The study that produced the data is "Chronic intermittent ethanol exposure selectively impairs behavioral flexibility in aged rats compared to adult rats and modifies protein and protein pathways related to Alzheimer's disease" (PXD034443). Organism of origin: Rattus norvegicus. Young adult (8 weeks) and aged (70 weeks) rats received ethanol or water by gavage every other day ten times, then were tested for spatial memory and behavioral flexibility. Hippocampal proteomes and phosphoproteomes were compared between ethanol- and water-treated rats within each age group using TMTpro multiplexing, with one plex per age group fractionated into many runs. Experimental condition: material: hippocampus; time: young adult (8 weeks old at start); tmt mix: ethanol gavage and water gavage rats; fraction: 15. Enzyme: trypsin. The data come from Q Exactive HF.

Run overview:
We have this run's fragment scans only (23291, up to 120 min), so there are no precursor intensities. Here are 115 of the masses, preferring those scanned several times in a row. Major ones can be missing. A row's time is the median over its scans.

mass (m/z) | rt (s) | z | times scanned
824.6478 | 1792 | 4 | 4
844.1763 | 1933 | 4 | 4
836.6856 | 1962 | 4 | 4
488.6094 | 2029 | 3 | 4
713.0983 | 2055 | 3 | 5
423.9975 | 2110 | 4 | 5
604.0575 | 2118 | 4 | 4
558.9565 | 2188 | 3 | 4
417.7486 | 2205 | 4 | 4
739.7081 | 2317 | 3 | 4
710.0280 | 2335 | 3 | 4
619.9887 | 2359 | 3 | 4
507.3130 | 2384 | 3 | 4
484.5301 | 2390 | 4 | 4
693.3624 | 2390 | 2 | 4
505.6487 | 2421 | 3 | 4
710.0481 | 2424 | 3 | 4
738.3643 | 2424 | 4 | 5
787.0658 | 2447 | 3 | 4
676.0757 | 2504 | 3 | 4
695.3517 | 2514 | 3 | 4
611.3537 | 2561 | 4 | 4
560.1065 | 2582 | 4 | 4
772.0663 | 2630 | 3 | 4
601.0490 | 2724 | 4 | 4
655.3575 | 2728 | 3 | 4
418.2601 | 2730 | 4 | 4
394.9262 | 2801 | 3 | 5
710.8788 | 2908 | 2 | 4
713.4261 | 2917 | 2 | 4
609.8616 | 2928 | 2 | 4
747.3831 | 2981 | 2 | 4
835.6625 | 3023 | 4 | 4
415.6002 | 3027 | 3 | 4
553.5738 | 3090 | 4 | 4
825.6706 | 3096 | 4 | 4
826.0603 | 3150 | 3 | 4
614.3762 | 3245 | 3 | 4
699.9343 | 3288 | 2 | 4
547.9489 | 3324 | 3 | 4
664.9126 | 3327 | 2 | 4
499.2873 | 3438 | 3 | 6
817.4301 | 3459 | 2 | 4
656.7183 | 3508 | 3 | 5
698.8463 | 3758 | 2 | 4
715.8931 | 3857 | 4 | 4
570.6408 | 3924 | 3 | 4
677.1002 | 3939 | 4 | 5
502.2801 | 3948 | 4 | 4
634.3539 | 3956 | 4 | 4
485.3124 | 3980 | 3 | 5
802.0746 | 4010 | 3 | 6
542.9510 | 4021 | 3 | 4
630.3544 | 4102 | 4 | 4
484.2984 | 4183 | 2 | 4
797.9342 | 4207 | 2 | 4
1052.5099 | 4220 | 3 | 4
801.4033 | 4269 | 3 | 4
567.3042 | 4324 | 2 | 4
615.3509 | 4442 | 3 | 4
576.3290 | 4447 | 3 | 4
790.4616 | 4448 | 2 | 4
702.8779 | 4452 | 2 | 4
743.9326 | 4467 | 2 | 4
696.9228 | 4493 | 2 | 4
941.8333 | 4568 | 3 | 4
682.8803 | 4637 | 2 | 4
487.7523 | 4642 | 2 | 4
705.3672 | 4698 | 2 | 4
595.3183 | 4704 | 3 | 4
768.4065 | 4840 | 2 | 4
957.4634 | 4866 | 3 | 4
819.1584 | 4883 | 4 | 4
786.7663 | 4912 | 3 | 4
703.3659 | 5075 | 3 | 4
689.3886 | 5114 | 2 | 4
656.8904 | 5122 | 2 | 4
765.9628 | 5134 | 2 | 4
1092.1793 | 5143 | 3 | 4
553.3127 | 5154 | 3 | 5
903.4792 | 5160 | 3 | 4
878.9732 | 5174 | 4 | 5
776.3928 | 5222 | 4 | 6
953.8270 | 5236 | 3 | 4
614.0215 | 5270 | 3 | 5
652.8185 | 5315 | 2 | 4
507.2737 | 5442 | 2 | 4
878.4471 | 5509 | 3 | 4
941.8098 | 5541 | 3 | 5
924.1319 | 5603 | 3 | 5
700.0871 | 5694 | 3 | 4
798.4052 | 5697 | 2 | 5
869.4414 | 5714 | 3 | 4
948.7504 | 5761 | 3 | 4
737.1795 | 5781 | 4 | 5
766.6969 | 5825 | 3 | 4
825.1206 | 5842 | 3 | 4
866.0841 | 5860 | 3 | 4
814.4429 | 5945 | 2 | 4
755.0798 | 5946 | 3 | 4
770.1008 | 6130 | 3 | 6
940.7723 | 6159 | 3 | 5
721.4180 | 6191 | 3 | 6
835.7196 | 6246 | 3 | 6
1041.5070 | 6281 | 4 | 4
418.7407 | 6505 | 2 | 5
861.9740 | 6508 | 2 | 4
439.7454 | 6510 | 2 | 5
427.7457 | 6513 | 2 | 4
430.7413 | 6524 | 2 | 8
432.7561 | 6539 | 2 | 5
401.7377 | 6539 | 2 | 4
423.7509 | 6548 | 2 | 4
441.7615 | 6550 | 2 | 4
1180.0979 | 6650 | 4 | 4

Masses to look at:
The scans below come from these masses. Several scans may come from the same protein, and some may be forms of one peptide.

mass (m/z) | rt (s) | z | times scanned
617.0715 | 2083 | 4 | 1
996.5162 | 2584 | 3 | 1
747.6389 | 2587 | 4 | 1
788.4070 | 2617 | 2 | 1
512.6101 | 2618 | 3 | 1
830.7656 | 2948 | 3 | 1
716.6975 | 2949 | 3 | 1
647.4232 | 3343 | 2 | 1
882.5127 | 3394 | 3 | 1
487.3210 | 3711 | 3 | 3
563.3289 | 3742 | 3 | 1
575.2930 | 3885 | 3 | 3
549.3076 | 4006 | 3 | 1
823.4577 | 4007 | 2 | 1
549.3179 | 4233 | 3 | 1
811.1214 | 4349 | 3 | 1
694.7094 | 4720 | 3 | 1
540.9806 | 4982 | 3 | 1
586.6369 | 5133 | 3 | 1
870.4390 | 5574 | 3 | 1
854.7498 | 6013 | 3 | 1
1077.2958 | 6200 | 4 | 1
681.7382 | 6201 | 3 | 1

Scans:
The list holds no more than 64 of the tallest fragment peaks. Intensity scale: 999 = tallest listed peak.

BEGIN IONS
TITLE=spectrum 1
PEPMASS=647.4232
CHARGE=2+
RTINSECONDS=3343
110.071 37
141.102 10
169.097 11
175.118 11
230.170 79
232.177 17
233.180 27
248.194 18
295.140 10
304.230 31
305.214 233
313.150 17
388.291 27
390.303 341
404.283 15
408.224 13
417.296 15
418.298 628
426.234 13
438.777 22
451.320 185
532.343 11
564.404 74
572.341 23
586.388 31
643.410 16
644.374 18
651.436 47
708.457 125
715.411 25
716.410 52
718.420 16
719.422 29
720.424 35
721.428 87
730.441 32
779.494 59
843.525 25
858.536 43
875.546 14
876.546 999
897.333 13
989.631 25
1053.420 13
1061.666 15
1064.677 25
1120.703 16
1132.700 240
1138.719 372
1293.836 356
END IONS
Putative peptide: (tmtpro)-IPAGSLK(tmtpro) (confidence 99%)
From: Secretogranin-2 (Scg2, P10362)
Identified fragments:
m/z 141.102: internal PA-CO
m/z 169.097: internal PA
m/z 305.214: cleaved tag
m/z 313.150: internal PAGS
m/z 390.303: a(1)
m/z 418.298: b(1)
m/z 426.234: internal PAGSL
m/z 438.777: y(6)++
m/z 451.320: y(1)
m/z 564.404: y(2)
m/z 586.388: b(3)
m/z 643.410: b(4)
m/z 651.436: y(3)
m/z 708.457: y(4)
m/z 730.441: b(5)
m/z 779.494: y(5)
m/z 843.525: b(6)
m/z 858.536: y(6)-H2O
m/z 876.546: y(6)
m/z 1293.836: p

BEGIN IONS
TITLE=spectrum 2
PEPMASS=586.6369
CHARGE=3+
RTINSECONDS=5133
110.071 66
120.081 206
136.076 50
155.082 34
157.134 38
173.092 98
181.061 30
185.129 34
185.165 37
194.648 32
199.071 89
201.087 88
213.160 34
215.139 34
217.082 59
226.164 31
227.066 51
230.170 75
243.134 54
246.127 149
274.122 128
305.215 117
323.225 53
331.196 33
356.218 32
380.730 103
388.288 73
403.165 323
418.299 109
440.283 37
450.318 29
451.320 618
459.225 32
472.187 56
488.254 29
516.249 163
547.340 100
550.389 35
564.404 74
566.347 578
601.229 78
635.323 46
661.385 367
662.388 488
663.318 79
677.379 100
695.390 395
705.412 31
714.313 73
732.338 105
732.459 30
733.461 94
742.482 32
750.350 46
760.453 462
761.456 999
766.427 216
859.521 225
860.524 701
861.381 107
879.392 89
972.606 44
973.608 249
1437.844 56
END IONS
Putative peptide: C(cam)LELFSELAEDK(tmtpro) (confidence 99%)
From: Heat shock protein HSP 90-beta (Hsp90ab1, P34058)
Identified fragments:
m/z 120.081: Imm-F
m/z 226.164: y(1)++
m/z 246.127: a(2)
m/z 274.122: b(2)
m/z 305.215: cleaved tag
m/z 356.218: internal LEL
m/z 403.165: b(3)
m/z 451.320: y(1)
m/z 488.254: a(4)
m/z 516.249: b(4)
m/z 566.347: y(2)
m/z 635.323: a(5)
m/z 663.318: b(5)
m/z 677.379: y(3)-H2O
m/z 695.390: y(3)
m/z 732.338: b(6)-H2O
m/z 750.350: b(6)
m/z 766.427: y(4)
m/z 861.381: b(7)-H2O
m/z 879.392: b(7)

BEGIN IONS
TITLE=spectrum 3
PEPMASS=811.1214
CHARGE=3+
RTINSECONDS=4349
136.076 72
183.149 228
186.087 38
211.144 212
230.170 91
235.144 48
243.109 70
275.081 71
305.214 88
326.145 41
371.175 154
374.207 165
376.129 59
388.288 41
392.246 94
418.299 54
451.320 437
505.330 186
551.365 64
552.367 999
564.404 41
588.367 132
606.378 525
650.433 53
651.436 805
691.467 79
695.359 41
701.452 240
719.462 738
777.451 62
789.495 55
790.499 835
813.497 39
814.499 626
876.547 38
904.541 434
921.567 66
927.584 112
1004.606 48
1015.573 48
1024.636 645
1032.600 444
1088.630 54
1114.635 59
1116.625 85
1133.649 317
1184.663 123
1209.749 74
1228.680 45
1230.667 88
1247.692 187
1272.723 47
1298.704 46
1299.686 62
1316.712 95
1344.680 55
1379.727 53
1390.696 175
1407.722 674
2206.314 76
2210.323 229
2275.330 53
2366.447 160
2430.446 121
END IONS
Putative peptide: (tmtpro)-SITIANQTNC(cam)PLYVTK(tmtpro) (confidence 99%)
From: Dihydropyrimidinase-related protein 2 (Dpysl2, P47942)
Identified fragments:
m/z 136.076: Imm-Y
m/z 183.149: internal PL-CO
m/z 186.087: internal AN
m/z 211.144: internal PL
m/z 243.109: internal NQ
m/z 275.081: internal NC(cam)
m/z 305.214: cleaved tag
m/z 371.175: internal C(cam)PL
m/z 374.207: internal PLY
m/z 376.129: internal TNC(cam)
m/z 392.246: b(1)
m/z 451.320: y(1)
m/z 505.330: b(2)
m/z 552.367: y(2)
m/z 588.367: b(3)-H2O
m/z 606.378: b(3)
m/z 651.436: y(3)
m/z 691.467: a(4)
m/z 701.452: b(4)-H2O
m/z 719.462: b(4)
m/z 790.499: b(5)
m/z 814.499: y(4)
m/z 876.547: a(6)
m/z 904.541: b(6)
m/z 927.584: y(5)
m/z 1004.606: a(7)
m/z 1015.573: b(7)-NH3
m/z 1024.636: y(6)
m/z 1032.600: b(7)
m/z 1116.625: b(8)-NH3
m/z 1133.649: b(8)
m/z 1184.663: y(7)
m/z 1230.667: b(9)-NH3
m/z 1247.692: b(9)
m/z 1298.704: y(8)
m/z 1379.727: a(10)
m/z 1390.696: b(10)-NH3
m/z 1407.722: b(10)

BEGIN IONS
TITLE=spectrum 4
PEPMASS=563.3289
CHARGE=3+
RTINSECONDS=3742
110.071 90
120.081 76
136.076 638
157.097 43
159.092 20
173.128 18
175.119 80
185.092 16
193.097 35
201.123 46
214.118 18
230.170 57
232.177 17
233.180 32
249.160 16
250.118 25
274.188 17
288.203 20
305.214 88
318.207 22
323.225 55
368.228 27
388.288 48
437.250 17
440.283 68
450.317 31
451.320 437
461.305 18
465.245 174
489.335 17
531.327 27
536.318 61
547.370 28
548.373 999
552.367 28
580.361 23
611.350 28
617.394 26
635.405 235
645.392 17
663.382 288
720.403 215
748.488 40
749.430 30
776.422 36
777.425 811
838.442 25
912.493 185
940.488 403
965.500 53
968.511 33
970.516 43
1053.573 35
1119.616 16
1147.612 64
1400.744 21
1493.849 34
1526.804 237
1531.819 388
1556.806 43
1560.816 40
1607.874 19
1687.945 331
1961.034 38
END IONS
Putative peptide: (tmtpro)-C(cam)VVGGYLSPK(tmtpro) (confidence 99%)
From: Mitochondrial dynamics protein MID51 (Mief1, Q5XIS8)
Identified fragments:
m/z 136.076: Imm-Y
m/z 157.097: internal VG
m/z 173.128: internal LS-CO
m/z 185.092: internal SP
m/z 201.123: internal LS
m/z 214.118: internal VGG
m/z 305.214: cleaved tag
m/z 318.207: y(3)++
m/z 437.250: a(1)
m/z 451.320: y(1)
m/z 465.245: b(1)
m/z 536.318: a(2)
m/z 548.373: y(2)
m/z 617.394: y(3)-H2O
m/z 635.405: y(3)
m/z 663.382: b(3)
m/z 720.403: b(4)
m/z 748.488: y(4)
m/z 749.430: a(5)
m/z 777.425: b(5)
m/z 912.493: a(6)
m/z 940.488: b(6)
m/z 1053.573: b(7)

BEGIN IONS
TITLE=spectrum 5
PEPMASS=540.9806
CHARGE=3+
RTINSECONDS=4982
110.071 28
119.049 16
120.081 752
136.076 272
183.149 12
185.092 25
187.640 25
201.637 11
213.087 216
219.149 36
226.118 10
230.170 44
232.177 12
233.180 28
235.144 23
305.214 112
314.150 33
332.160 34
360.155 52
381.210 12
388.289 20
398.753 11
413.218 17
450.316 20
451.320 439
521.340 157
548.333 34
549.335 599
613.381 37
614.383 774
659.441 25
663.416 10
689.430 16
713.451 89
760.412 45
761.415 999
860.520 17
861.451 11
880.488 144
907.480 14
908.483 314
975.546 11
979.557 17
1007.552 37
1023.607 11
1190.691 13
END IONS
Putative peptide: (tmtpro)-PFPDFVYK(tmtpro) (confidence 99%)
From: Dihydropyrimidinase-related protein 2 (Dpysl2, P47942)
Identified fragments:
m/z 120.081: Imm-F
m/z 136.076: Imm-Y
m/z 185.092: internal PD-CO
m/z 213.087: internal PD
m/z 305.214: cleaved tag
m/z 360.155: internal FPD
m/z 451.320: y(1)
m/z 521.340: a(2)
m/z 549.335: b(2)
m/z 614.383: y(2)
m/z 713.451: y(3)
m/z 761.415: b(4)
m/z 860.520: y(4)
m/z 880.488: a(5)
m/z 908.483: b(5)
m/z 975.546: y(5)
m/z 979.557: a(6)
m/z 1007.552: b(6)

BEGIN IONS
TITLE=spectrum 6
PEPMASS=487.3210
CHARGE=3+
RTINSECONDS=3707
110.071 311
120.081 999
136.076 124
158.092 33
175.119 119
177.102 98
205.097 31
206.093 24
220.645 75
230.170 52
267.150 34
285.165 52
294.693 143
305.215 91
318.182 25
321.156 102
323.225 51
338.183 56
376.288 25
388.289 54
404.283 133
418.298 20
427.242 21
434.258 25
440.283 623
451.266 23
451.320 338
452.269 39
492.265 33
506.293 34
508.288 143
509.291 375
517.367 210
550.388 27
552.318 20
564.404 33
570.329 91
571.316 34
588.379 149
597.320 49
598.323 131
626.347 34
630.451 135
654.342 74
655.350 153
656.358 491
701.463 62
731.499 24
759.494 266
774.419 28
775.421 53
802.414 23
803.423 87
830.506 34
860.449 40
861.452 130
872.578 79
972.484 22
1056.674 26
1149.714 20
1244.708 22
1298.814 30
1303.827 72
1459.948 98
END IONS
Putative peptide: (tmtpro)-VLIELHK(tmtpro) (confidence 99%)
From: Cdc42-interacting protein 4 (Trip10, P97531)
Identified fragments:
m/z 110.071: Imm-H
m/z 294.693: y(2)++
m/z 305.215: cleaved tag
m/z 376.288: a(1)
m/z 404.283: b(1)
m/z 451.320: y(1)
m/z 517.367: b(2)
m/z 588.379: y(2)
m/z 630.451: b(3)
m/z 701.463: y(3)
m/z 731.499: a(4)
m/z 759.494: b(4)
m/z 830.506: y(4)
m/z 872.578: b(5)
m/z 1056.674: y(6)
m/z 1459.948: p

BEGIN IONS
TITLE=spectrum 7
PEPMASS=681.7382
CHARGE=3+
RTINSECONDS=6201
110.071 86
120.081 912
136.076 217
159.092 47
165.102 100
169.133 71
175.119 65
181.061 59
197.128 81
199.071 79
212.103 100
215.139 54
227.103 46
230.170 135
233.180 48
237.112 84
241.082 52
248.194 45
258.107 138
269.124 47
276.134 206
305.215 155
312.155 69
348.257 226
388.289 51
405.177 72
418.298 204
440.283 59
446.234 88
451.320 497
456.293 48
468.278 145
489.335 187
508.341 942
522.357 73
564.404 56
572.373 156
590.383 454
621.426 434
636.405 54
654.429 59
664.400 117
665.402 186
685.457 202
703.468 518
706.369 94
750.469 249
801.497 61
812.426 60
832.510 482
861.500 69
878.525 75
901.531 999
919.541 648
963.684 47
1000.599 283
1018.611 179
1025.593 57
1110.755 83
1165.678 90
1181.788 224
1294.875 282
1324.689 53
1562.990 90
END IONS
Putative peptide: (tmtpro)-LATLESVFQELGK(tmtpro) (confidence 99%)
From: Secretogranin-2 (Scg2, P10362)
Identified fragments:
m/z 120.081: Imm-F
m/z 197.128: internal TL-H2O
m/z 215.139: internal TL
m/z 258.107: internal QE
m/z 276.134: internal FQ
m/z 305.215: cleaved tag
m/z 405.177: internal FQE
m/z 418.298: b(1)
m/z 451.320: y(1)
m/z 489.335: b(2)
m/z 508.341: y(2)
m/z 572.373: b(3)-H2O
m/z 590.383: b(3)
m/z 621.426: y(3)
m/z 685.457: b(4)-H2O
m/z 703.468: b(4)
m/z 750.469: y(4)
m/z 832.510: b(5)
m/z 861.500: y(5)-NH3
m/z 878.525: y(5)
m/z 901.531: b(6)-H2O
m/z 919.541: b(6)
m/z 1000.599: b(7)-H2O
m/z 1018.611: b(7)
m/z 1025.593: y(6)
m/z 1165.678: b(8)

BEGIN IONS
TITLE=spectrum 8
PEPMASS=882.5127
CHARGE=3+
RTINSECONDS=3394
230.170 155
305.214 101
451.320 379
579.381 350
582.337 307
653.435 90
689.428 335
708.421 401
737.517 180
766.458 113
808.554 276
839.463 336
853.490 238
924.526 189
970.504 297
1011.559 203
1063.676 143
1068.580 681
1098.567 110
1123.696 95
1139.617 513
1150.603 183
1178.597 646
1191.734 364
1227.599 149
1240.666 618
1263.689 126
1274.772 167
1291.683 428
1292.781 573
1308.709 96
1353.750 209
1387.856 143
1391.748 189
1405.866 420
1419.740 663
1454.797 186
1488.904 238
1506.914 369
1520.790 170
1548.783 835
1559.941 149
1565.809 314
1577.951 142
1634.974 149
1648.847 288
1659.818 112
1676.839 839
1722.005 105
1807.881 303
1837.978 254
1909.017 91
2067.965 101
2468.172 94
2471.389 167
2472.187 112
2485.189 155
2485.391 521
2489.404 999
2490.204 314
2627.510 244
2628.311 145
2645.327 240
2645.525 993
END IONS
Putative peptide: (tmtpro)-K(tmtpro)APGTQTLTAGSASALPGVGPR (confidence 99%)
From: Oxysterol-binding protein (Osbpl7, A0ABK0L2K0)
Identified fragments:
m/z 305.214: cleaved tag
m/z 582.337: y(6)
m/z 737.517: b(1)
m/z 766.458: y(8)
m/z 808.554: b(2)
m/z 853.490: y(9)
m/z 924.526: y(10)
m/z 1011.559: y(11)
m/z 1063.676: b(5)
m/z 1068.580: y(12)
m/z 1139.617: y(13)
m/z 1191.734: b(6)
m/z 1240.666: y(14)
m/z 1274.772: b(7)-H2O
m/z 1292.781: b(7)
m/z 1353.750: y(15)
m/z 1387.856: b(8)-H2O
m/z 1405.866: b(8)
m/z 1454.797: y(16)
m/z 1488.904: b(9)-H2O
m/z 1506.914: b(9)
m/z 1559.941: b(10)-H2O
m/z 1577.951: b(10)
m/z 1634.974: b(11)
m/z 1722.005: b(12)
m/z 1837.978: y(20)
m/z 1909.017: y(21)
m/z 2645.525: p
Likely also present: (tmtpro)-RLDGESSELQEQMMEQK(tmtpro)/3 at m/z 882.78, with y(1) 451.320, y(2) 579.381, b(3) 689.428, y(3) 708.421, y(4) 839.463, y(5) 970.504, y(6) 1098.567, b(8) 1178.597, y(7) 1227.599, b(9) 1291.683, b(10) 1419.740, b(11) 1548.783, b(12) 1676.839, b(13) 1807.881, b(15) 2067.965

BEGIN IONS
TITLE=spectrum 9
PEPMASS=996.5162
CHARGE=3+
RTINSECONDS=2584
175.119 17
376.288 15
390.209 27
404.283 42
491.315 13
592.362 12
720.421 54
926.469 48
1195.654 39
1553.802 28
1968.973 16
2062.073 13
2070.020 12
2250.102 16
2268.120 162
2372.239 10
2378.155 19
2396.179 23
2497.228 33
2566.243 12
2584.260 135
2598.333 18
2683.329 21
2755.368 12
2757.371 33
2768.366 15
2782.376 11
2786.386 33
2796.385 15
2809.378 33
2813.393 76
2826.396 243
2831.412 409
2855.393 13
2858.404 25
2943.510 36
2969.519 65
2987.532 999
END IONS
Putative peptide: (tmtpro)-VSTQPTTGTQEASAELRPAAAPESGAR (confidence 90%)
From: NADH:ubiquinone oxidoreductase subunit V3 (Ndufv3, G3V644)
Identified fragments:
m/z 175.119: y(1)
m/z 376.288: a(1)
m/z 390.209: y(4)
m/z 404.283: b(1)
m/z 491.315: b(2)
m/z 592.362: b(3)
m/z 720.421: b(4)
m/z 926.469: y(10)
m/z 1195.654: y(12)
m/z 1553.802: y(16)
m/z 1968.973: y(20)
m/z 2062.073: b(17)
m/z 2070.020: y(21)
m/z 2250.102: y(23)-H2O
m/z 2268.120: y(23)
m/z 2372.239: b(21)
m/z 2378.155: y(24)-H2O
m/z 2396.179: y(24)
m/z 2497.228: y(25)
m/z 2566.243: y(26)-H2O
m/z 2584.260: y(26)
m/z 2598.333: b(23)
m/z 2796.385: b(26)-NH3
m/z 2987.532: p

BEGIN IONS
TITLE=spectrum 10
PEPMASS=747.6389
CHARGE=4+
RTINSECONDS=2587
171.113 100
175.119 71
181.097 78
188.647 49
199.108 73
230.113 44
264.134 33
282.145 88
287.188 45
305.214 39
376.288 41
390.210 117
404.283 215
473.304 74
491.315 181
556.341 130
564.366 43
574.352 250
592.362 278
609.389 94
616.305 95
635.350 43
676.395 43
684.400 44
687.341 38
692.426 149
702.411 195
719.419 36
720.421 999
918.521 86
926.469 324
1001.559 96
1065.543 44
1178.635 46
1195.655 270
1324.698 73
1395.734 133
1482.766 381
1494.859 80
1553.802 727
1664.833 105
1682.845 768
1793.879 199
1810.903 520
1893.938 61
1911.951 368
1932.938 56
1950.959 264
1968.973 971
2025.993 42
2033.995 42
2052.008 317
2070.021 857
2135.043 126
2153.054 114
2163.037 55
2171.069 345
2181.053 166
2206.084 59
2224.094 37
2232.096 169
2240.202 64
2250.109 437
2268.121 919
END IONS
Same neutral mass as scan 9, at another charge and at about the same time. The peaks in common include that scan's y(1), y(4), y(10), y(12), y(16), y(20), y(21) and y(23).
Putative peptide: (tmtpro)-VSTQPTTGTQEASAELRPAAAPESGAR (confidence 99%)
From: NADH:ubiquinone oxidoreductase subunit V3 (Ndufv3, G3V644)
Identified fragments:
m/z 171.113: internal PT-CO
m/z 175.119: y(1)
m/z 181.097: internal PT-H2O
m/z 199.108: internal PT
m/z 230.113: internal TQ
m/z 305.214: cleaved tag
m/z 376.288: a(1)
m/z 390.210: y(4)
m/z 404.283: b(1)
m/z 473.304: b(2)-H2O
m/z 491.315: b(2)
m/z 564.366: a(3)
m/z 574.352: b(3)-H2O
m/z 592.362: b(3)
m/z 616.305: y(6)
m/z 687.341: y(7)
m/z 692.426: a(4)
m/z 702.411: b(4)-H2O
m/z 720.421: b(4)
m/z 918.521: b(6)
m/z 926.469: y(10)
m/z 1001.559: b(7)-H2O
m/z 1065.543: y(11)-NH3
m/z 1178.635: y(12)-NH3
m/z 1195.655: y(12)
m/z 1324.698: y(13)
m/z 1395.734: y(14)
m/z 1482.766: y(15)
m/z 1553.802: y(16)
m/z 1664.833: y(17)-H2O
m/z 1682.845: y(17)
m/z 1793.879: y(18)-NH3
m/z 1810.903: y(18)
m/z 1893.938: y(19)-H2O
m/z 1911.951: y(19)
m/z 1950.959: y(20)-H2O
m/z 1968.973: y(20)
m/z 2052.008: y(21)-H2O
m/z 2070.021: y(21)
m/z 2153.054: y(22)-H2O
m/z 2171.069: y(22)
m/z 2250.109: y(23)-H2O
m/z 2268.121: y(23)

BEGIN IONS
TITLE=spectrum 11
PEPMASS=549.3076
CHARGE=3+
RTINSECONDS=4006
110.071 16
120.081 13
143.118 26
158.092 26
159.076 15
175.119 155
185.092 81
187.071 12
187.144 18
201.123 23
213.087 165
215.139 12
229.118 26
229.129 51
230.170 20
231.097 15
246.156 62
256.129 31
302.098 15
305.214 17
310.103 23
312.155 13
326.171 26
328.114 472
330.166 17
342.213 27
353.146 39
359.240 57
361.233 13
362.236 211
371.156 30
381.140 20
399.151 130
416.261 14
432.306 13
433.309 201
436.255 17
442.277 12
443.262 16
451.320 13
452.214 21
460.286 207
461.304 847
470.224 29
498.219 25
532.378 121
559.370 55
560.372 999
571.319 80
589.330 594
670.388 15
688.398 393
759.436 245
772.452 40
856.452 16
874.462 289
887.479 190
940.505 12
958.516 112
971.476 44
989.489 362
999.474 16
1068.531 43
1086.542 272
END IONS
Putative peptide: (tmtpro)-GVVPDDAVETLAR (confidence 99%)
From: Calpastatin (Cast, P27321)
Identified fragments:
m/z 158.092: y(1)-NH3
m/z 159.076: internal DA-CO
m/z 175.119: y(1)
m/z 185.092: internal PD-CO
m/z 187.071: internal DA
m/z 187.144: internal TL-CO
m/z 201.123: internal VE-CO
m/z 213.087: internal PD
m/z 215.139: internal TL
m/z 229.118: internal VE
m/z 229.129: y(2)-NH3
m/z 231.097: internal ET
m/z 246.156: y(2)
m/z 302.098: internal DDA
m/z 305.214: cleaved tag
m/z 312.155: internal VPD
m/z 328.114: internal PDD
m/z 330.166: internal VET
m/z 342.213: y(3)-NH3
m/z 359.240: y(3)
m/z 362.236: b(1)
m/z 399.151: internal PDDA
m/z 433.309: a(2)
m/z 442.277: y(4)-H2O
m/z 443.262: y(4)-NH3
m/z 460.286: y(4)
m/z 461.304: b(2)
m/z 498.219: internal PDDAV
m/z 532.378: a(3)
m/z 560.372: b(3)
m/z 571.319: y(5)-H2O
m/z 589.330: y(5)
m/z 670.388: y(6)-H2O
m/z 688.398: y(6)
m/z 759.436: y(7)
m/z 772.452: b(5)
m/z 856.452: y(8)-H2O
m/z 874.462: y(8)
m/z 887.479: b(6)
m/z 940.505: b(7)-H2O
m/z 958.516: b(7)
m/z 971.476: y(9)-H2O
m/z 989.489: y(9)
m/z 1068.531: y(10)-H2O
m/z 1086.542: y(10)

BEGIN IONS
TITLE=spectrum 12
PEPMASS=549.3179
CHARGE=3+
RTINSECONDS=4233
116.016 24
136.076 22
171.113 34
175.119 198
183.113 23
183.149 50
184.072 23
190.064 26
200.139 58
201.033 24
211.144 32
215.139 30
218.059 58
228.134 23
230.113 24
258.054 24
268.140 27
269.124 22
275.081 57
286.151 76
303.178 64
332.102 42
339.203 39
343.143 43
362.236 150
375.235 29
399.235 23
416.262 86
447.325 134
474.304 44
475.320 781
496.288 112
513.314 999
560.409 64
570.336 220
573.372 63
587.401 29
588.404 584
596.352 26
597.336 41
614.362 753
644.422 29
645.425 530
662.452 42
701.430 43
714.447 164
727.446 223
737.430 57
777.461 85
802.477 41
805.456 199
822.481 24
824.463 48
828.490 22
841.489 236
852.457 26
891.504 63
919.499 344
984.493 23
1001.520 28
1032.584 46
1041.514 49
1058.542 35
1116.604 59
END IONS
Putative peptide: (tmtpro)-GLLGC(cam)NITPLQR (confidence 99%)
From: 26S proteasome non-ATPase regulatory subunit 9 (Psmd9, Q9WTV5)
Identified fragments:
m/z 171.113: internal LG
m/z 175.119: y(1)
m/z 183.149: internal PL-CO
m/z 190.064: internal GC(cam)-CO
m/z 200.139: internal NI-CO
m/z 211.144: internal PL
m/z 215.139: internal IT
m/z 218.059: internal GC(cam)
m/z 228.134: internal NI
m/z 275.081: internal C(cam)N
m/z 286.151: y(2)-NH3
m/z 303.178: y(2)
m/z 332.102: internal GC(cam)N
m/z 339.203: internal PLQ
m/z 362.236: b(1)
m/z 399.235: y(3)-NH3
m/z 416.262: y(3)
m/z 447.325: a(2)
m/z 475.320: b(2)
m/z 496.288: y(4)-NH3
m/z 513.314: y(4)
m/z 560.409: a(3)
m/z 588.404: b(3)
m/z 596.352: y(5)-H2O
m/z 597.336: y(5)-NH3
m/z 614.362: y(5)
m/z 645.425: b(4)
m/z 727.446: y(6)
m/z 777.461: a(5)
m/z 805.456: b(5)
m/z 824.463: y(7)-NH3
m/z 841.489: y(7)
m/z 891.504: a(6)
m/z 919.499: b(6)
m/z 984.493: y(8)-NH3
m/z 1001.520: y(8)
m/z 1032.584: b(7)
m/z 1041.514: y(9)-NH3
m/z 1058.542: y(9)
m/z 1116.604: b(8)-NH3

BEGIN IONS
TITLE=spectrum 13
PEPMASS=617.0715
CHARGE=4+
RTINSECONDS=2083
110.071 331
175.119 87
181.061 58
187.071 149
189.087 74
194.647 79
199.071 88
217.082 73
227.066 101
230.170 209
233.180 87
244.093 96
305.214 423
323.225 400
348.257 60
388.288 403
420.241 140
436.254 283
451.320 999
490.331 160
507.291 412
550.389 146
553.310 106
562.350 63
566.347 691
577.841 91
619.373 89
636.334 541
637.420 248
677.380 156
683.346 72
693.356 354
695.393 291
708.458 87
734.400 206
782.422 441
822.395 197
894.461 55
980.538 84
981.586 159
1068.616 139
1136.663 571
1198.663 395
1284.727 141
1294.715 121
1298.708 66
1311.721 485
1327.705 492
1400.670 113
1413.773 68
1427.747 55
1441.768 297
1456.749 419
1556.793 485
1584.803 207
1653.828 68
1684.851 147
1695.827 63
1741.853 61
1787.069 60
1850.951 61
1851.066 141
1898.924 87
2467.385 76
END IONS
Putative peptide: (tmtpro)-MAEGEGK(tmtpro)EDQSEDK(tmtpro) (confidence 99%)
From: Transforming growth factor beta-1-induced transcript 1 protein (Tgfb1i1, Q99PD6)
Identified fragments:
m/z 244.093: internal GEG
m/z 305.214: cleaved tag
m/z 436.254: b(1)
m/z 451.320: y(1)
m/z 507.291: b(2)
m/z 566.347: y(2)
m/z 619.373: internal EGK(tmtpro)
m/z 636.334: b(3)
m/z 677.380: y(3)-H2O
m/z 693.356: b(4)
m/z 695.393: y(3)
m/z 734.400: internal GK(tmtpro)ED
m/z 782.422: y(4)
m/z 822.395: b(5)
m/z 1311.721: b(7)

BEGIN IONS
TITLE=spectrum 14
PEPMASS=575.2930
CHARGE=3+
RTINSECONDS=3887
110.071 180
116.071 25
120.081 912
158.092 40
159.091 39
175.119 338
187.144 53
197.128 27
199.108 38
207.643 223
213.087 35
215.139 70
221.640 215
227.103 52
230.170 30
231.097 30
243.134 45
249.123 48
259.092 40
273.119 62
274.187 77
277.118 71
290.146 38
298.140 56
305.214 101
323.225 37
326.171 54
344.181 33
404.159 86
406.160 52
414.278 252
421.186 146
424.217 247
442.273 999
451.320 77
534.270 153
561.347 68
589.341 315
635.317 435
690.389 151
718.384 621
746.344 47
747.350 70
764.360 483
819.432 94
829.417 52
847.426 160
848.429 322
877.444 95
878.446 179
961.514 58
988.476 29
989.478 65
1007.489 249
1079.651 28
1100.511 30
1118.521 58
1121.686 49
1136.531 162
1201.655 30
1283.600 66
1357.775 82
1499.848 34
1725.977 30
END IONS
Putative peptide: (tmtpro)-HFEELETIMDR (confidence 99%)
From: SWI/SNF related, matrix associated, actin dependent regulator of chromatin, subfamily c, member 2 (Smarcc2, D4A510)
Identified fragments:
m/z 110.071: Imm-H
m/z 120.081: Imm-F
m/z 158.092: y(1)-NH3
m/z 175.119: y(1)
m/z 187.144: internal TI-CO
m/z 197.128: internal TI-H2O
m/z 213.087: internal ET-H2O
m/z 215.139: internal TI
m/z 221.640: b(1)++
m/z 231.097: internal ET
m/z 243.134: internal EL
m/z 249.123: internal FE-CO
m/z 259.092: internal EE
m/z 273.119: y(2)-NH3
m/z 277.118: internal FE
m/z 290.146: y(2)
m/z 305.214: cleaved tag
m/z 326.171: internal LET-H2O
m/z 344.181: internal LET
m/z 404.159: y(3)-NH3
m/z 406.160: internal FEE
m/z 414.278: a(1)
m/z 421.186: y(3)
m/z 424.217: b(4)++
m/z 442.273: b(1)
m/z 534.270: y(4)
m/z 561.347: a(2)
m/z 589.341: b(2)
m/z 635.317: y(5)
m/z 690.389: a(3)
m/z 718.384: b(3)
m/z 746.344: y(6)-H2O
m/z 764.360: y(6)
m/z 819.432: a(4)
m/z 829.417: b(4)-H2O
m/z 847.426: b(4)
m/z 877.444: y(7)
m/z 988.476: y(8)-H2O

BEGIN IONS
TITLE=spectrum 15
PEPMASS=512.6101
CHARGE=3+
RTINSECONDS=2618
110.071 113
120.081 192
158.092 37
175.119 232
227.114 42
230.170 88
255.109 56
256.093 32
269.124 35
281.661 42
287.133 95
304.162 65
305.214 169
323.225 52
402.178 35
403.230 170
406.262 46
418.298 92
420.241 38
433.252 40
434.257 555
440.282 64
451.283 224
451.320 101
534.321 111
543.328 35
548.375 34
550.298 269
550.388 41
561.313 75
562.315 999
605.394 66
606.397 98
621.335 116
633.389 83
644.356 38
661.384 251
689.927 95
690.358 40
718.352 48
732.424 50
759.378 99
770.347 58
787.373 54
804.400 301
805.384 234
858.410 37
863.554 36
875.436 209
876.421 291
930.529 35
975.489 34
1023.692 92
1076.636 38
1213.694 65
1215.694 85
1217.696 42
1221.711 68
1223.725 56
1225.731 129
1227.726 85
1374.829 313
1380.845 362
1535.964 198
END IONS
Putative peptide: (tmtpro)-EQVANS(-h2o)AFVER (confidence 90%)
From: Heat shock protein HSP 90-beta (Hsp90ab1, P34058)
Identified fragments:
m/z 120.081: Imm-F
m/z 158.092: y(1)-NH3
m/z 175.119: y(1)
m/z 255.109: internal ANS(-h2o)
m/z 287.133: y(2)-NH3
m/z 304.162: y(2)
m/z 305.214: cleaved tag
m/z 402.178: internal NS(-h2o)AF
m/z 403.230: y(3)
m/z 406.262: a(1)
m/z 434.257: b(1)
m/z 534.321: a(2)
m/z 550.298: y(4)
m/z 562.315: b(2)
m/z 621.335: y(5)
m/z 633.389: a(3)
m/z 644.356: b(3)-NH3
m/z 661.384: b(3)
m/z 690.358: y(6)
m/z 732.424: b(4)
m/z 787.373: y(7)-NH3
m/z 804.400: y(7)
m/z 858.410: y(8)-NH3
m/z 875.436: y(8)

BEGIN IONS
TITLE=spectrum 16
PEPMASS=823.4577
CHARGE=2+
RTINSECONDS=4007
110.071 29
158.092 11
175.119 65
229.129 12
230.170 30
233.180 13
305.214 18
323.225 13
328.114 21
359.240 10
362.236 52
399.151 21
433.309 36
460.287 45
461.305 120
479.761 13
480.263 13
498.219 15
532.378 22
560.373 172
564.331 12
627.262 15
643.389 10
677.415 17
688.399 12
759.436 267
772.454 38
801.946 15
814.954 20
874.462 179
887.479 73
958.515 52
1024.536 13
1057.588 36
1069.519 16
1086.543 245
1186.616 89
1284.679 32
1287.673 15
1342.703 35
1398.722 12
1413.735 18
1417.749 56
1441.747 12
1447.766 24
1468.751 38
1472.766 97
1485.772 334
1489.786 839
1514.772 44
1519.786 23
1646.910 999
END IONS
The same neutral mass as scan 11, in a different charge state and at about the same time. The peaks in common include scan 11's b(7), y(1), y(3), y(4), y(6), y(7), y(8) and y(10).
Putative peptide: (tmtpro)-GVVPDDAVETLAR (confidence 99%)
From: Calpastatin (Cast, P27321)
Identified fragments:
m/z 158.092: y(1)-NH3
m/z 175.119: y(1)
m/z 229.129: y(2)-NH3
m/z 305.214: cleaved tag
m/z 328.114: internal PDD
m/z 359.240: y(3)
m/z 362.236: b(1)
m/z 399.151: internal PDDA
m/z 433.309: a(2)
m/z 460.287: y(4)
m/z 461.305: b(2)
m/z 498.219: internal PDDAV
m/z 532.378: a(3)
m/z 560.373: b(3)
m/z 627.262: internal PDDAVE
m/z 688.399: y(6)
m/z 759.436: y(7)
m/z 772.454: b(5)
m/z 874.462: y(8)
m/z 887.479: b(6)
m/z 958.515: b(7)
m/z 1057.588: b(8)
m/z 1069.519: y(10)-NH3
m/z 1086.543: y(10)
m/z 1186.616: b(9)
m/z 1284.679: y(12)
m/z 1287.673: b(10)

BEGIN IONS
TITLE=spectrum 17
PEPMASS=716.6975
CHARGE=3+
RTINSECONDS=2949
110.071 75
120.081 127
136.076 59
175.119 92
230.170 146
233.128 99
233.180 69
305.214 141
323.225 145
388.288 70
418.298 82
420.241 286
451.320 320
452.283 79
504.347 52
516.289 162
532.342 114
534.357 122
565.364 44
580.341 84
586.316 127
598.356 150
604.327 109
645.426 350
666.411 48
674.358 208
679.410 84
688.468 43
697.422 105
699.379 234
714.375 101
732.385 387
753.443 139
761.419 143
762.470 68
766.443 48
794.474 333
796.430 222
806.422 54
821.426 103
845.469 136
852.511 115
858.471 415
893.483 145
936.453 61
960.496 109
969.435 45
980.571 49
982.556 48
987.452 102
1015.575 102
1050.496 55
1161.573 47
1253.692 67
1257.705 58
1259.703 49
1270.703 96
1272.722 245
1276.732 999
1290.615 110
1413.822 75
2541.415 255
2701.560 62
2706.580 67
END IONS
Putative peptide: (tmtpro)-DPSQIDSNEPYM(ox)K(tmtpro) (confidence 99%)
From: Eukaryotic translation initiation factor 3 subunit I (Eif3i, B0BNA7)
Identified fragments:
m/z 136.076: Imm-Y
m/z 305.214: cleaved tag
m/z 420.241: b(1)
m/z 451.320: y(1)
m/z 534.357: y(2)-CH4SO
m/z 580.341: y(2)-H2O
m/z 586.316: b(3)-H2O
m/z 598.356: y(2)
m/z 604.327: b(3)
m/z 697.422: y(3)-CH4SO
m/z 714.375: b(4)-H2O
m/z 732.385: b(4)
m/z 761.419: y(3)
m/z 794.474: y(4)-CH4SO
m/z 845.469: b(5)
m/z 858.471: y(4)
m/z 960.496: b(6)
m/z 1161.573: b(8)
m/z 1290.615: b(9)

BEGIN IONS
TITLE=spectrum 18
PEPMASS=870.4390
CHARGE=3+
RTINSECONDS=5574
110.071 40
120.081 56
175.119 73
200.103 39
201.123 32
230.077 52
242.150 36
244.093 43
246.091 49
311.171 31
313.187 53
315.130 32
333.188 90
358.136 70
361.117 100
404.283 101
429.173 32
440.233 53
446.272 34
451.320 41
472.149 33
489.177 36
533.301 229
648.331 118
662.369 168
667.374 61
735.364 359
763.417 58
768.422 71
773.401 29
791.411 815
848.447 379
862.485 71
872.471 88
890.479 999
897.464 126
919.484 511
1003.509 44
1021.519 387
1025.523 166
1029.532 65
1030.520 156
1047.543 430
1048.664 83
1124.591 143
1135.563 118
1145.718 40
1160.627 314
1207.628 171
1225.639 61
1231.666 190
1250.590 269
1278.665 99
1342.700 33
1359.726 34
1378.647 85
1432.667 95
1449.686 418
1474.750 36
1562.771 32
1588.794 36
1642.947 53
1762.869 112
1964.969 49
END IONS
Putative peptide: (tmtpro)-VEEEVMNDQALQALSDSLGTR (confidence 99%)
From: Calpastatin (Cast, P27321)
Identified fragments:
m/z 175.119: y(1)
m/z 200.103: internal QA
m/z 201.123: internal LS
m/z 230.077: internal ND
m/z 242.150: internal LQ
m/z 244.093: internal DQ
m/z 246.091: internal MN
m/z 313.187: internal QAL
m/z 315.130: internal DQA
m/z 333.188: y(3)
m/z 358.136: internal NDQ
m/z 361.117: internal MND
m/z 404.283: b(1)
m/z 429.173: internal NDQA
m/z 446.272: y(4)
m/z 489.177: internal MNDQ
m/z 533.301: y(5)
m/z 648.331: y(6)
m/z 662.369: b(3)
m/z 735.364: y(7)
m/z 763.417: a(4)
m/z 773.401: b(4)-H2O
m/z 791.411: b(4)
m/z 848.447: y(8)
m/z 862.485: a(5)
m/z 872.471: b(5)-H2O
m/z 890.479: b(5)
m/z 919.484: y(9)
m/z 1003.509: b(6)-H2O
m/z 1021.519: b(6)
m/z 1029.532: y(10)-H2O
m/z 1030.520: y(10)-NH3
m/z 1047.543: y(10)
m/z 1135.563: b(7)
m/z 1160.627: y(11)
m/z 1231.666: y(12)
m/z 1250.590: b(8)
m/z 1342.700: y(13)-NH3
m/z 1359.726: y(13)
m/z 1378.647: b(9)
m/z 1432.667: b(10)-NH3
m/z 1449.686: b(10)
m/z 1474.750: y(14)
m/z 1562.771: b(11)
m/z 1588.794: y(15)

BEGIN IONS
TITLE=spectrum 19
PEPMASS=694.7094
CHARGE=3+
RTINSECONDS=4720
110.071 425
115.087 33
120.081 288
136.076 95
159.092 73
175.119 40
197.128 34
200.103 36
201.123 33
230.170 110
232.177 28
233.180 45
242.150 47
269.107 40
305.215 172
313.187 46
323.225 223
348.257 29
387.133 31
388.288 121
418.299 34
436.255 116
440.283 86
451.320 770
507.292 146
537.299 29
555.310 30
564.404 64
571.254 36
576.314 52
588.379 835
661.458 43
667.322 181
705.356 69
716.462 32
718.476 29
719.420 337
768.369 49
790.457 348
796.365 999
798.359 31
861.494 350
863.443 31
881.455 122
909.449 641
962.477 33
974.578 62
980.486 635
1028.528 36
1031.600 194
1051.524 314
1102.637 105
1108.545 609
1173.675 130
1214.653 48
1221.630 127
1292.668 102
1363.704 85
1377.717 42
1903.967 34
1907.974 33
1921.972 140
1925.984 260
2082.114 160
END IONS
Putative peptide: (tmtpro)-MAC(cam)EIAAGLAAMHK(tmtpro) (confidence 99%)
From: Serine/threonine-protein kinase LMTK2 (Lmtk2, D3ZBH5)
Identified fragments:
m/z 110.071: Imm-H
m/z 200.103: internal AAG
m/z 242.150: internal AGL
m/z 269.107: internal MH
m/z 305.215: cleaved tag
m/z 313.187: internal IAAG
m/z 436.255: b(1)
m/z 451.320: y(1)
m/z 507.292: b(2)
m/z 588.379: y(2)
m/z 667.322: b(3)
m/z 719.420: y(3)
m/z 768.369: a(4)
m/z 790.457: y(4)
m/z 796.365: b(4)
m/z 861.494: y(5)
m/z 881.455: a(5)
m/z 909.449: b(5)
m/z 962.477: b(6)-H2O
m/z 974.578: y(6)
m/z 980.486: b(6)
m/z 1031.600: y(7)
m/z 1051.524: b(7)
m/z 1102.637: y(8)
m/z 1108.545: b(8)
m/z 1173.675: y(9)
m/z 1221.630: b(9)
m/z 1292.668: b(10)
m/z 1363.704: b(11)
m/z 2082.114: p

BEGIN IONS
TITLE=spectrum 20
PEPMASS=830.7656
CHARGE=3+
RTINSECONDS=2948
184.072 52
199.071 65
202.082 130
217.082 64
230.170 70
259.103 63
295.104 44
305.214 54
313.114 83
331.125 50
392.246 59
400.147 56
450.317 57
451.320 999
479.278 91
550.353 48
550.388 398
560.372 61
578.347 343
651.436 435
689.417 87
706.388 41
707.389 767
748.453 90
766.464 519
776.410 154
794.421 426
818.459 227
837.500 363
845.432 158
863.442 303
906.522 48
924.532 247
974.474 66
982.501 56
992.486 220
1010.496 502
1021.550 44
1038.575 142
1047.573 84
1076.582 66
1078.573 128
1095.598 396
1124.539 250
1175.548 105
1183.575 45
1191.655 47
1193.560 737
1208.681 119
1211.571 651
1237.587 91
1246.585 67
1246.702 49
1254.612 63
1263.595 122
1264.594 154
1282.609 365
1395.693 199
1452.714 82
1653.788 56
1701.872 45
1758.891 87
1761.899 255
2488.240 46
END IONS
Putative peptide: (tmtpro)-SSVESSENSALGNSADTVK(tmtpro) (confidence 99%)
From: Centrosomal protein of 97 kDa (Cep97, D4AC95)
Identified fragments:
m/z 184.072: internal NS-H2O
m/z 199.071: internal ES-H2O
m/z 202.082: internal NS
m/z 217.082: internal ES
m/z 259.103: internal GNS
m/z 305.214: cleaved tag
m/z 313.114: internal SEN-H2O
m/z 331.125: internal SEN
m/z 392.246: b(1)
m/z 451.320: y(1)
m/z 479.278: b(2)
m/z 550.353: a(3)
m/z 550.388: y(2)
m/z 578.347: b(3)
m/z 651.436: y(3)
m/z 707.389: b(4)
m/z 748.453: y(4)-H2O
m/z 766.464: y(4)
m/z 776.410: b(5)-H2O
m/z 794.421: b(5)
m/z 837.500: y(5)
m/z 863.442: b(6)-H2O
m/z 906.522: y(6)-H2O
m/z 924.532: y(6)
m/z 982.501: a(7)
m/z 992.486: b(7)-H2O
m/z 1010.496: b(7)
m/z 1021.550: y(7)-NH3
m/z 1038.575: y(7)
m/z 1078.573: y(8)-NH3
m/z 1095.598: y(8)
m/z 1124.539: b(8)
m/z 1183.575: a(9)
m/z 1191.655: y(9)-NH3
m/z 1193.560: b(9)-H2O
m/z 1208.681: y(9)
m/z 1211.571: b(9)
m/z 1254.612: a(10)
m/z 1264.594: b(10)-H2O
m/z 1282.609: b(10)
m/z 1395.693: b(11)
m/z 1452.714: b(12)
m/z 1653.788: b(14)

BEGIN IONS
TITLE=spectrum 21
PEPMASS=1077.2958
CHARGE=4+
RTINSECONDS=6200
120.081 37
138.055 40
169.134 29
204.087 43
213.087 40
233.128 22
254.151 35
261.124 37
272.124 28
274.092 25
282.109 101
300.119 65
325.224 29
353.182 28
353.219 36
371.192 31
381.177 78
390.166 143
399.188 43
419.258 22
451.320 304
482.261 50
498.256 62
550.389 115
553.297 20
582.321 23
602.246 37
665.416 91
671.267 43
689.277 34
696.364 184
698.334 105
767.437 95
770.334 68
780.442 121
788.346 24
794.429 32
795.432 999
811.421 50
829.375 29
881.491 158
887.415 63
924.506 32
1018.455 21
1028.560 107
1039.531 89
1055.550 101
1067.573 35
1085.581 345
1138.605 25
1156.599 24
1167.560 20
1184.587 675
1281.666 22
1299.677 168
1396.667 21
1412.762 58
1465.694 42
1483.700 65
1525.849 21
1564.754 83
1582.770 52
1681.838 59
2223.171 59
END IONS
Putative peptide: (tmtpro)-NYNVPYEPDSVVMAEAPVGVETDLIDVGFTDDVK(tmtpro) (confidence 99%)
From: IST1 homolog (Ist1, A0A8I6AJP9)
Identified fragments:
m/z 120.081: Imm-F
m/z 213.087: internal PD
m/z 233.128: internal PY-CO
m/z 254.151: internal PVG
m/z 261.124: internal PY
m/z 272.124: internal AEA
m/z 282.109: internal PDS-H2O
m/z 300.119: internal PDS
m/z 353.219: internal PVGV
m/z 390.166: internal PYE
m/z 399.188: internal PDSV
m/z 419.258: b(1)
m/z 451.320: y(1)
m/z 482.261: internal PVGVE
m/z 498.256: internal PDSVV
m/z 550.389: y(2)
m/z 582.321: b(2)
m/z 602.246: internal PYEPD
m/z 665.416: y(3)
m/z 689.277: internal PYEPDS
m/z 696.364: b(3)
m/z 767.437: a(4)
m/z 780.442: y(4)
m/z 795.432: b(4)
m/z 881.491: y(5)
m/z 1028.560: y(6)
m/z 1055.550: b(6)
m/z 1067.573: y(7)-H2O
m/z 1085.581: y(7)
m/z 1138.605: y(19)-H2O++
m/z 1156.599: a(7)
m/z 1167.560: b(7)-NH3
m/z 1184.587: b(7)
m/z 1299.677: y(9)
m/z 1396.667: b(9)
m/z 1412.762: y(10)
m/z 1465.694: b(10)-H2O
m/z 1483.700: b(10)
m/z 1525.849: y(11)
m/z 1564.754: b(11)-H2O
m/z 1582.770: b(11)
m/z 1681.838: b(12)
m/z 2223.171: y(18)

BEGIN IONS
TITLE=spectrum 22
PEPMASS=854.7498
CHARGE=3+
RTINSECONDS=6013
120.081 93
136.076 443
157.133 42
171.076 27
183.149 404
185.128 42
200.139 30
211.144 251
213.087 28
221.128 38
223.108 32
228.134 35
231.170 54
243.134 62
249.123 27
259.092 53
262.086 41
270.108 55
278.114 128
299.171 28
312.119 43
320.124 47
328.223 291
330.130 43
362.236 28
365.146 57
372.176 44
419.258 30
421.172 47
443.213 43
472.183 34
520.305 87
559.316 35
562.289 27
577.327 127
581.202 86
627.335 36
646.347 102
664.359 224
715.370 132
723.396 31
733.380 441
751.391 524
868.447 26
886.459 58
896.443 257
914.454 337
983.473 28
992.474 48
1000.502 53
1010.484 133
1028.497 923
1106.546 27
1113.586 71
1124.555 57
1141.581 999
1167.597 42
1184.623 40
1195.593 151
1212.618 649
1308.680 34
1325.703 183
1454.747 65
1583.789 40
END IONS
Putative peptide: (tmtpro)-GGTGSSYNLAIEEAC(cam)TFGDPIV (confidence 99%)
From: Cathepsin Z (Ctsz, Q9R1T3)
Identified fragments:
m/z 120.081: Imm-F
m/z 136.076: Imm-Y
m/z 157.133: internal LA-CO
m/z 183.149: internal PI-CO
m/z 185.128: internal LA
m/z 200.139: internal NL-CO
m/z 211.144: internal PI
m/z 213.087: internal DP
m/z 221.128: internal TF-CO
m/z 228.134: internal NL
m/z 231.170: y(2)
m/z 243.134: internal IE
m/z 249.123: internal TF
m/z 259.092: internal EE
m/z 262.086: internal C(cam)T
m/z 270.108: internal GDP
m/z 278.114: internal YN
m/z 299.171: internal NLA
m/z 312.119: internal EEA-H2O
m/z 320.124: internal FGD
m/z 328.223: y(3)
m/z 330.130: internal EEA
m/z 362.236: b(1)
m/z 365.146: internal SYN
m/z 372.176: internal IEE
m/z 419.258: b(2)
m/z 421.172: internal TFGD
m/z 443.213: internal AIEE
m/z 520.305: b(3)
m/z 559.316: b(4)-H2O
m/z 577.327: b(4)
m/z 646.347: b(5)-H2O
m/z 664.359: b(5)
m/z 723.396: a(6)
m/z 733.380: b(6)-H2O
m/z 751.391: b(6)
m/z 886.459: a(7)
m/z 896.443: b(7)-H2O
m/z 914.454: b(7)
m/z 1000.502: a(8)
m/z 1010.484: b(8)-H2O
m/z 1028.497: b(8)
m/z 1113.586: a(9)
m/z 1124.555: b(9)-NH3
m/z 1141.581: b(9)
m/z 1184.623: a(10)
m/z 1195.593: b(10)-NH3
m/z 1212.618: b(10)
m/z 1308.680: b(11)-NH3
m/z 1325.703: b(11)
m/z 1454.747: b(12)
m/z 1583.789: b(13)

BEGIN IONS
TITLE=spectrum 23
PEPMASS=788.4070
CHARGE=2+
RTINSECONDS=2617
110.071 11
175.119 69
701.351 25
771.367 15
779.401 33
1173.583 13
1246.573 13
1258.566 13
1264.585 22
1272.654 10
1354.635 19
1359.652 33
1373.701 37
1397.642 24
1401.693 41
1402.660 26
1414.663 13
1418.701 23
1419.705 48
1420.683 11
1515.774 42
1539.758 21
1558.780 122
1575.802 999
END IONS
Putative peptide: (tmtpro)-EQVANSAFVER and a sodium ion in place of a proton (+21.982 Da), position not fixed by the fragments (confidence 40%)
From: Heat shock protein HSP 90-beta (Hsp90ab1, P34058), if the peptide is right
Identified fragments:
m/z 175.119: y(1)
m/z 779.401: p-H2O++
m/z 1173.583: b(8)
m/z 1272.654: b(9)
m/z 1373.701: a(10)
m/z 1401.693: b(10)
m/z 1575.802: p

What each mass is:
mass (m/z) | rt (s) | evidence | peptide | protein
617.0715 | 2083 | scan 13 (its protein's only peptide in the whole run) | (tmtpro)-MAEGEGK(tmtpro)EDQSEDK(tmtpro) | Tgfb1i1 (rests on one peptide)
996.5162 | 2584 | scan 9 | (tmtpro)-VSTQPTTGTQEASAELRPAAAPESGAR | Ndufv3
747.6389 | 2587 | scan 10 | (tmtpro)-VSTQPTTGTQEASAELRPAAAPESGAR | Ndufv3
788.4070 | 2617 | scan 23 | (tmtpro)-EQVANSAFVER plus a sodium ion in place of a proton (+21.982 Da), site not determined (only a guess) | Hsp90ab1, if the peptide is right
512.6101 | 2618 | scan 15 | (tmtpro)-EQVANS(-h2o)AFVER | Hsp90ab1
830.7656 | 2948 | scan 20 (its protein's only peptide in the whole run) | (tmtpro)-SSVESSENSALGNSADTVK(tmtpro) | Cep97 (rests on one peptide)
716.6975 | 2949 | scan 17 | (tmtpro)-DPSQIDSNEPYM(ox)K(tmtpro) | Eif3i
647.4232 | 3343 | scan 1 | (tmtpro)-IPAGSLK(tmtpro) | Scg2
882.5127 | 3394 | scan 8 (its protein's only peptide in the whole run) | (tmtpro)-K(tmtpro)APGTQTLTAGSASALPGVGPR | Osbpl7 (rests on one peptide)
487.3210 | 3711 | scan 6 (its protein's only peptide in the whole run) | (tmtpro)-VLIELHK(tmtpro) | Trip10 (rests on one peptide)
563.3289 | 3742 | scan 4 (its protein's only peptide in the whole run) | (tmtpro)-C(cam)VVGGYLSPK(tmtpro) | Mief1 (rests on one peptide)
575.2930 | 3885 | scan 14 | (tmtpro)-HFEELETIMDR | Smarcc2
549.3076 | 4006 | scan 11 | (tmtpro)-GVVPDDAVETLAR | Cast
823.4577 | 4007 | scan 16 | (tmtpro)-GVVPDDAVETLAR | Cast
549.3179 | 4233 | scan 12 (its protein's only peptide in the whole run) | (tmtpro)-GLLGC(cam)NITPLQR | Psmd9 (rests on one peptide)
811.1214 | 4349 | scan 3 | (tmtpro)-SITIANQTNC(cam)PLYVTK(tmtpro) | Dpysl2
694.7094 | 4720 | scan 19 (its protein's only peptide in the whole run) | (tmtpro)-MAC(cam)EIAAGLAAMHK(tmtpro) | Lmtk2 (rests on one peptide)
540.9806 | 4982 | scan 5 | (tmtpro)-PFPDFVYK(tmtpro) | Dpysl2
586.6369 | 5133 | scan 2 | C(cam)LELFSELAEDK(tmtpro) | Hsp90ab1
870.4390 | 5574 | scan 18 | (tmtpro)-VEEEVMNDQALQALSDSLGTR | Cast
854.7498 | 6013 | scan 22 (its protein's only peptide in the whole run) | (tmtpro)-GGTGSSYNLAIEEAC(cam)TFGDPIV | Ctsz (rests on one peptide)
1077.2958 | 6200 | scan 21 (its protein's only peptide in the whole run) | (tmtpro)-NYNVPYEPDSVVMAEAPVGVETDLIDVGFTDDVK(tmtpro) | Ist1 (rests on one peptide)
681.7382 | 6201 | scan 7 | (tmtpro)-LATLESVFQELGK(tmtpro) | Scg2

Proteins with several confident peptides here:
- Scans 1 and 7: 2 peptides of Secretogranin-2 (Scg2, P10362). These scans cover residues 197-209 and 571-577 of its 619 residues.
- Scans 2 and 15: 2 peptides of Heat shock protein HSP 90-beta (Hsp90ab1, P34058). These scans cover residues 412-423 and 492-502 of its 724 residues. Scan 23 may belong here too.
- Scans 3 and 5: 2 peptides of Dihydropyrimidinase-related protein 2 (Dpysl2, P47942). These scans cover residues 239-254 and 473-480 of its 572 residues.
- Scans 11, 16 and 18: 2 peptides of Calpastatin (Cast, P27321). These scans cover residues 318-338 and 432-444 of its 713 residues.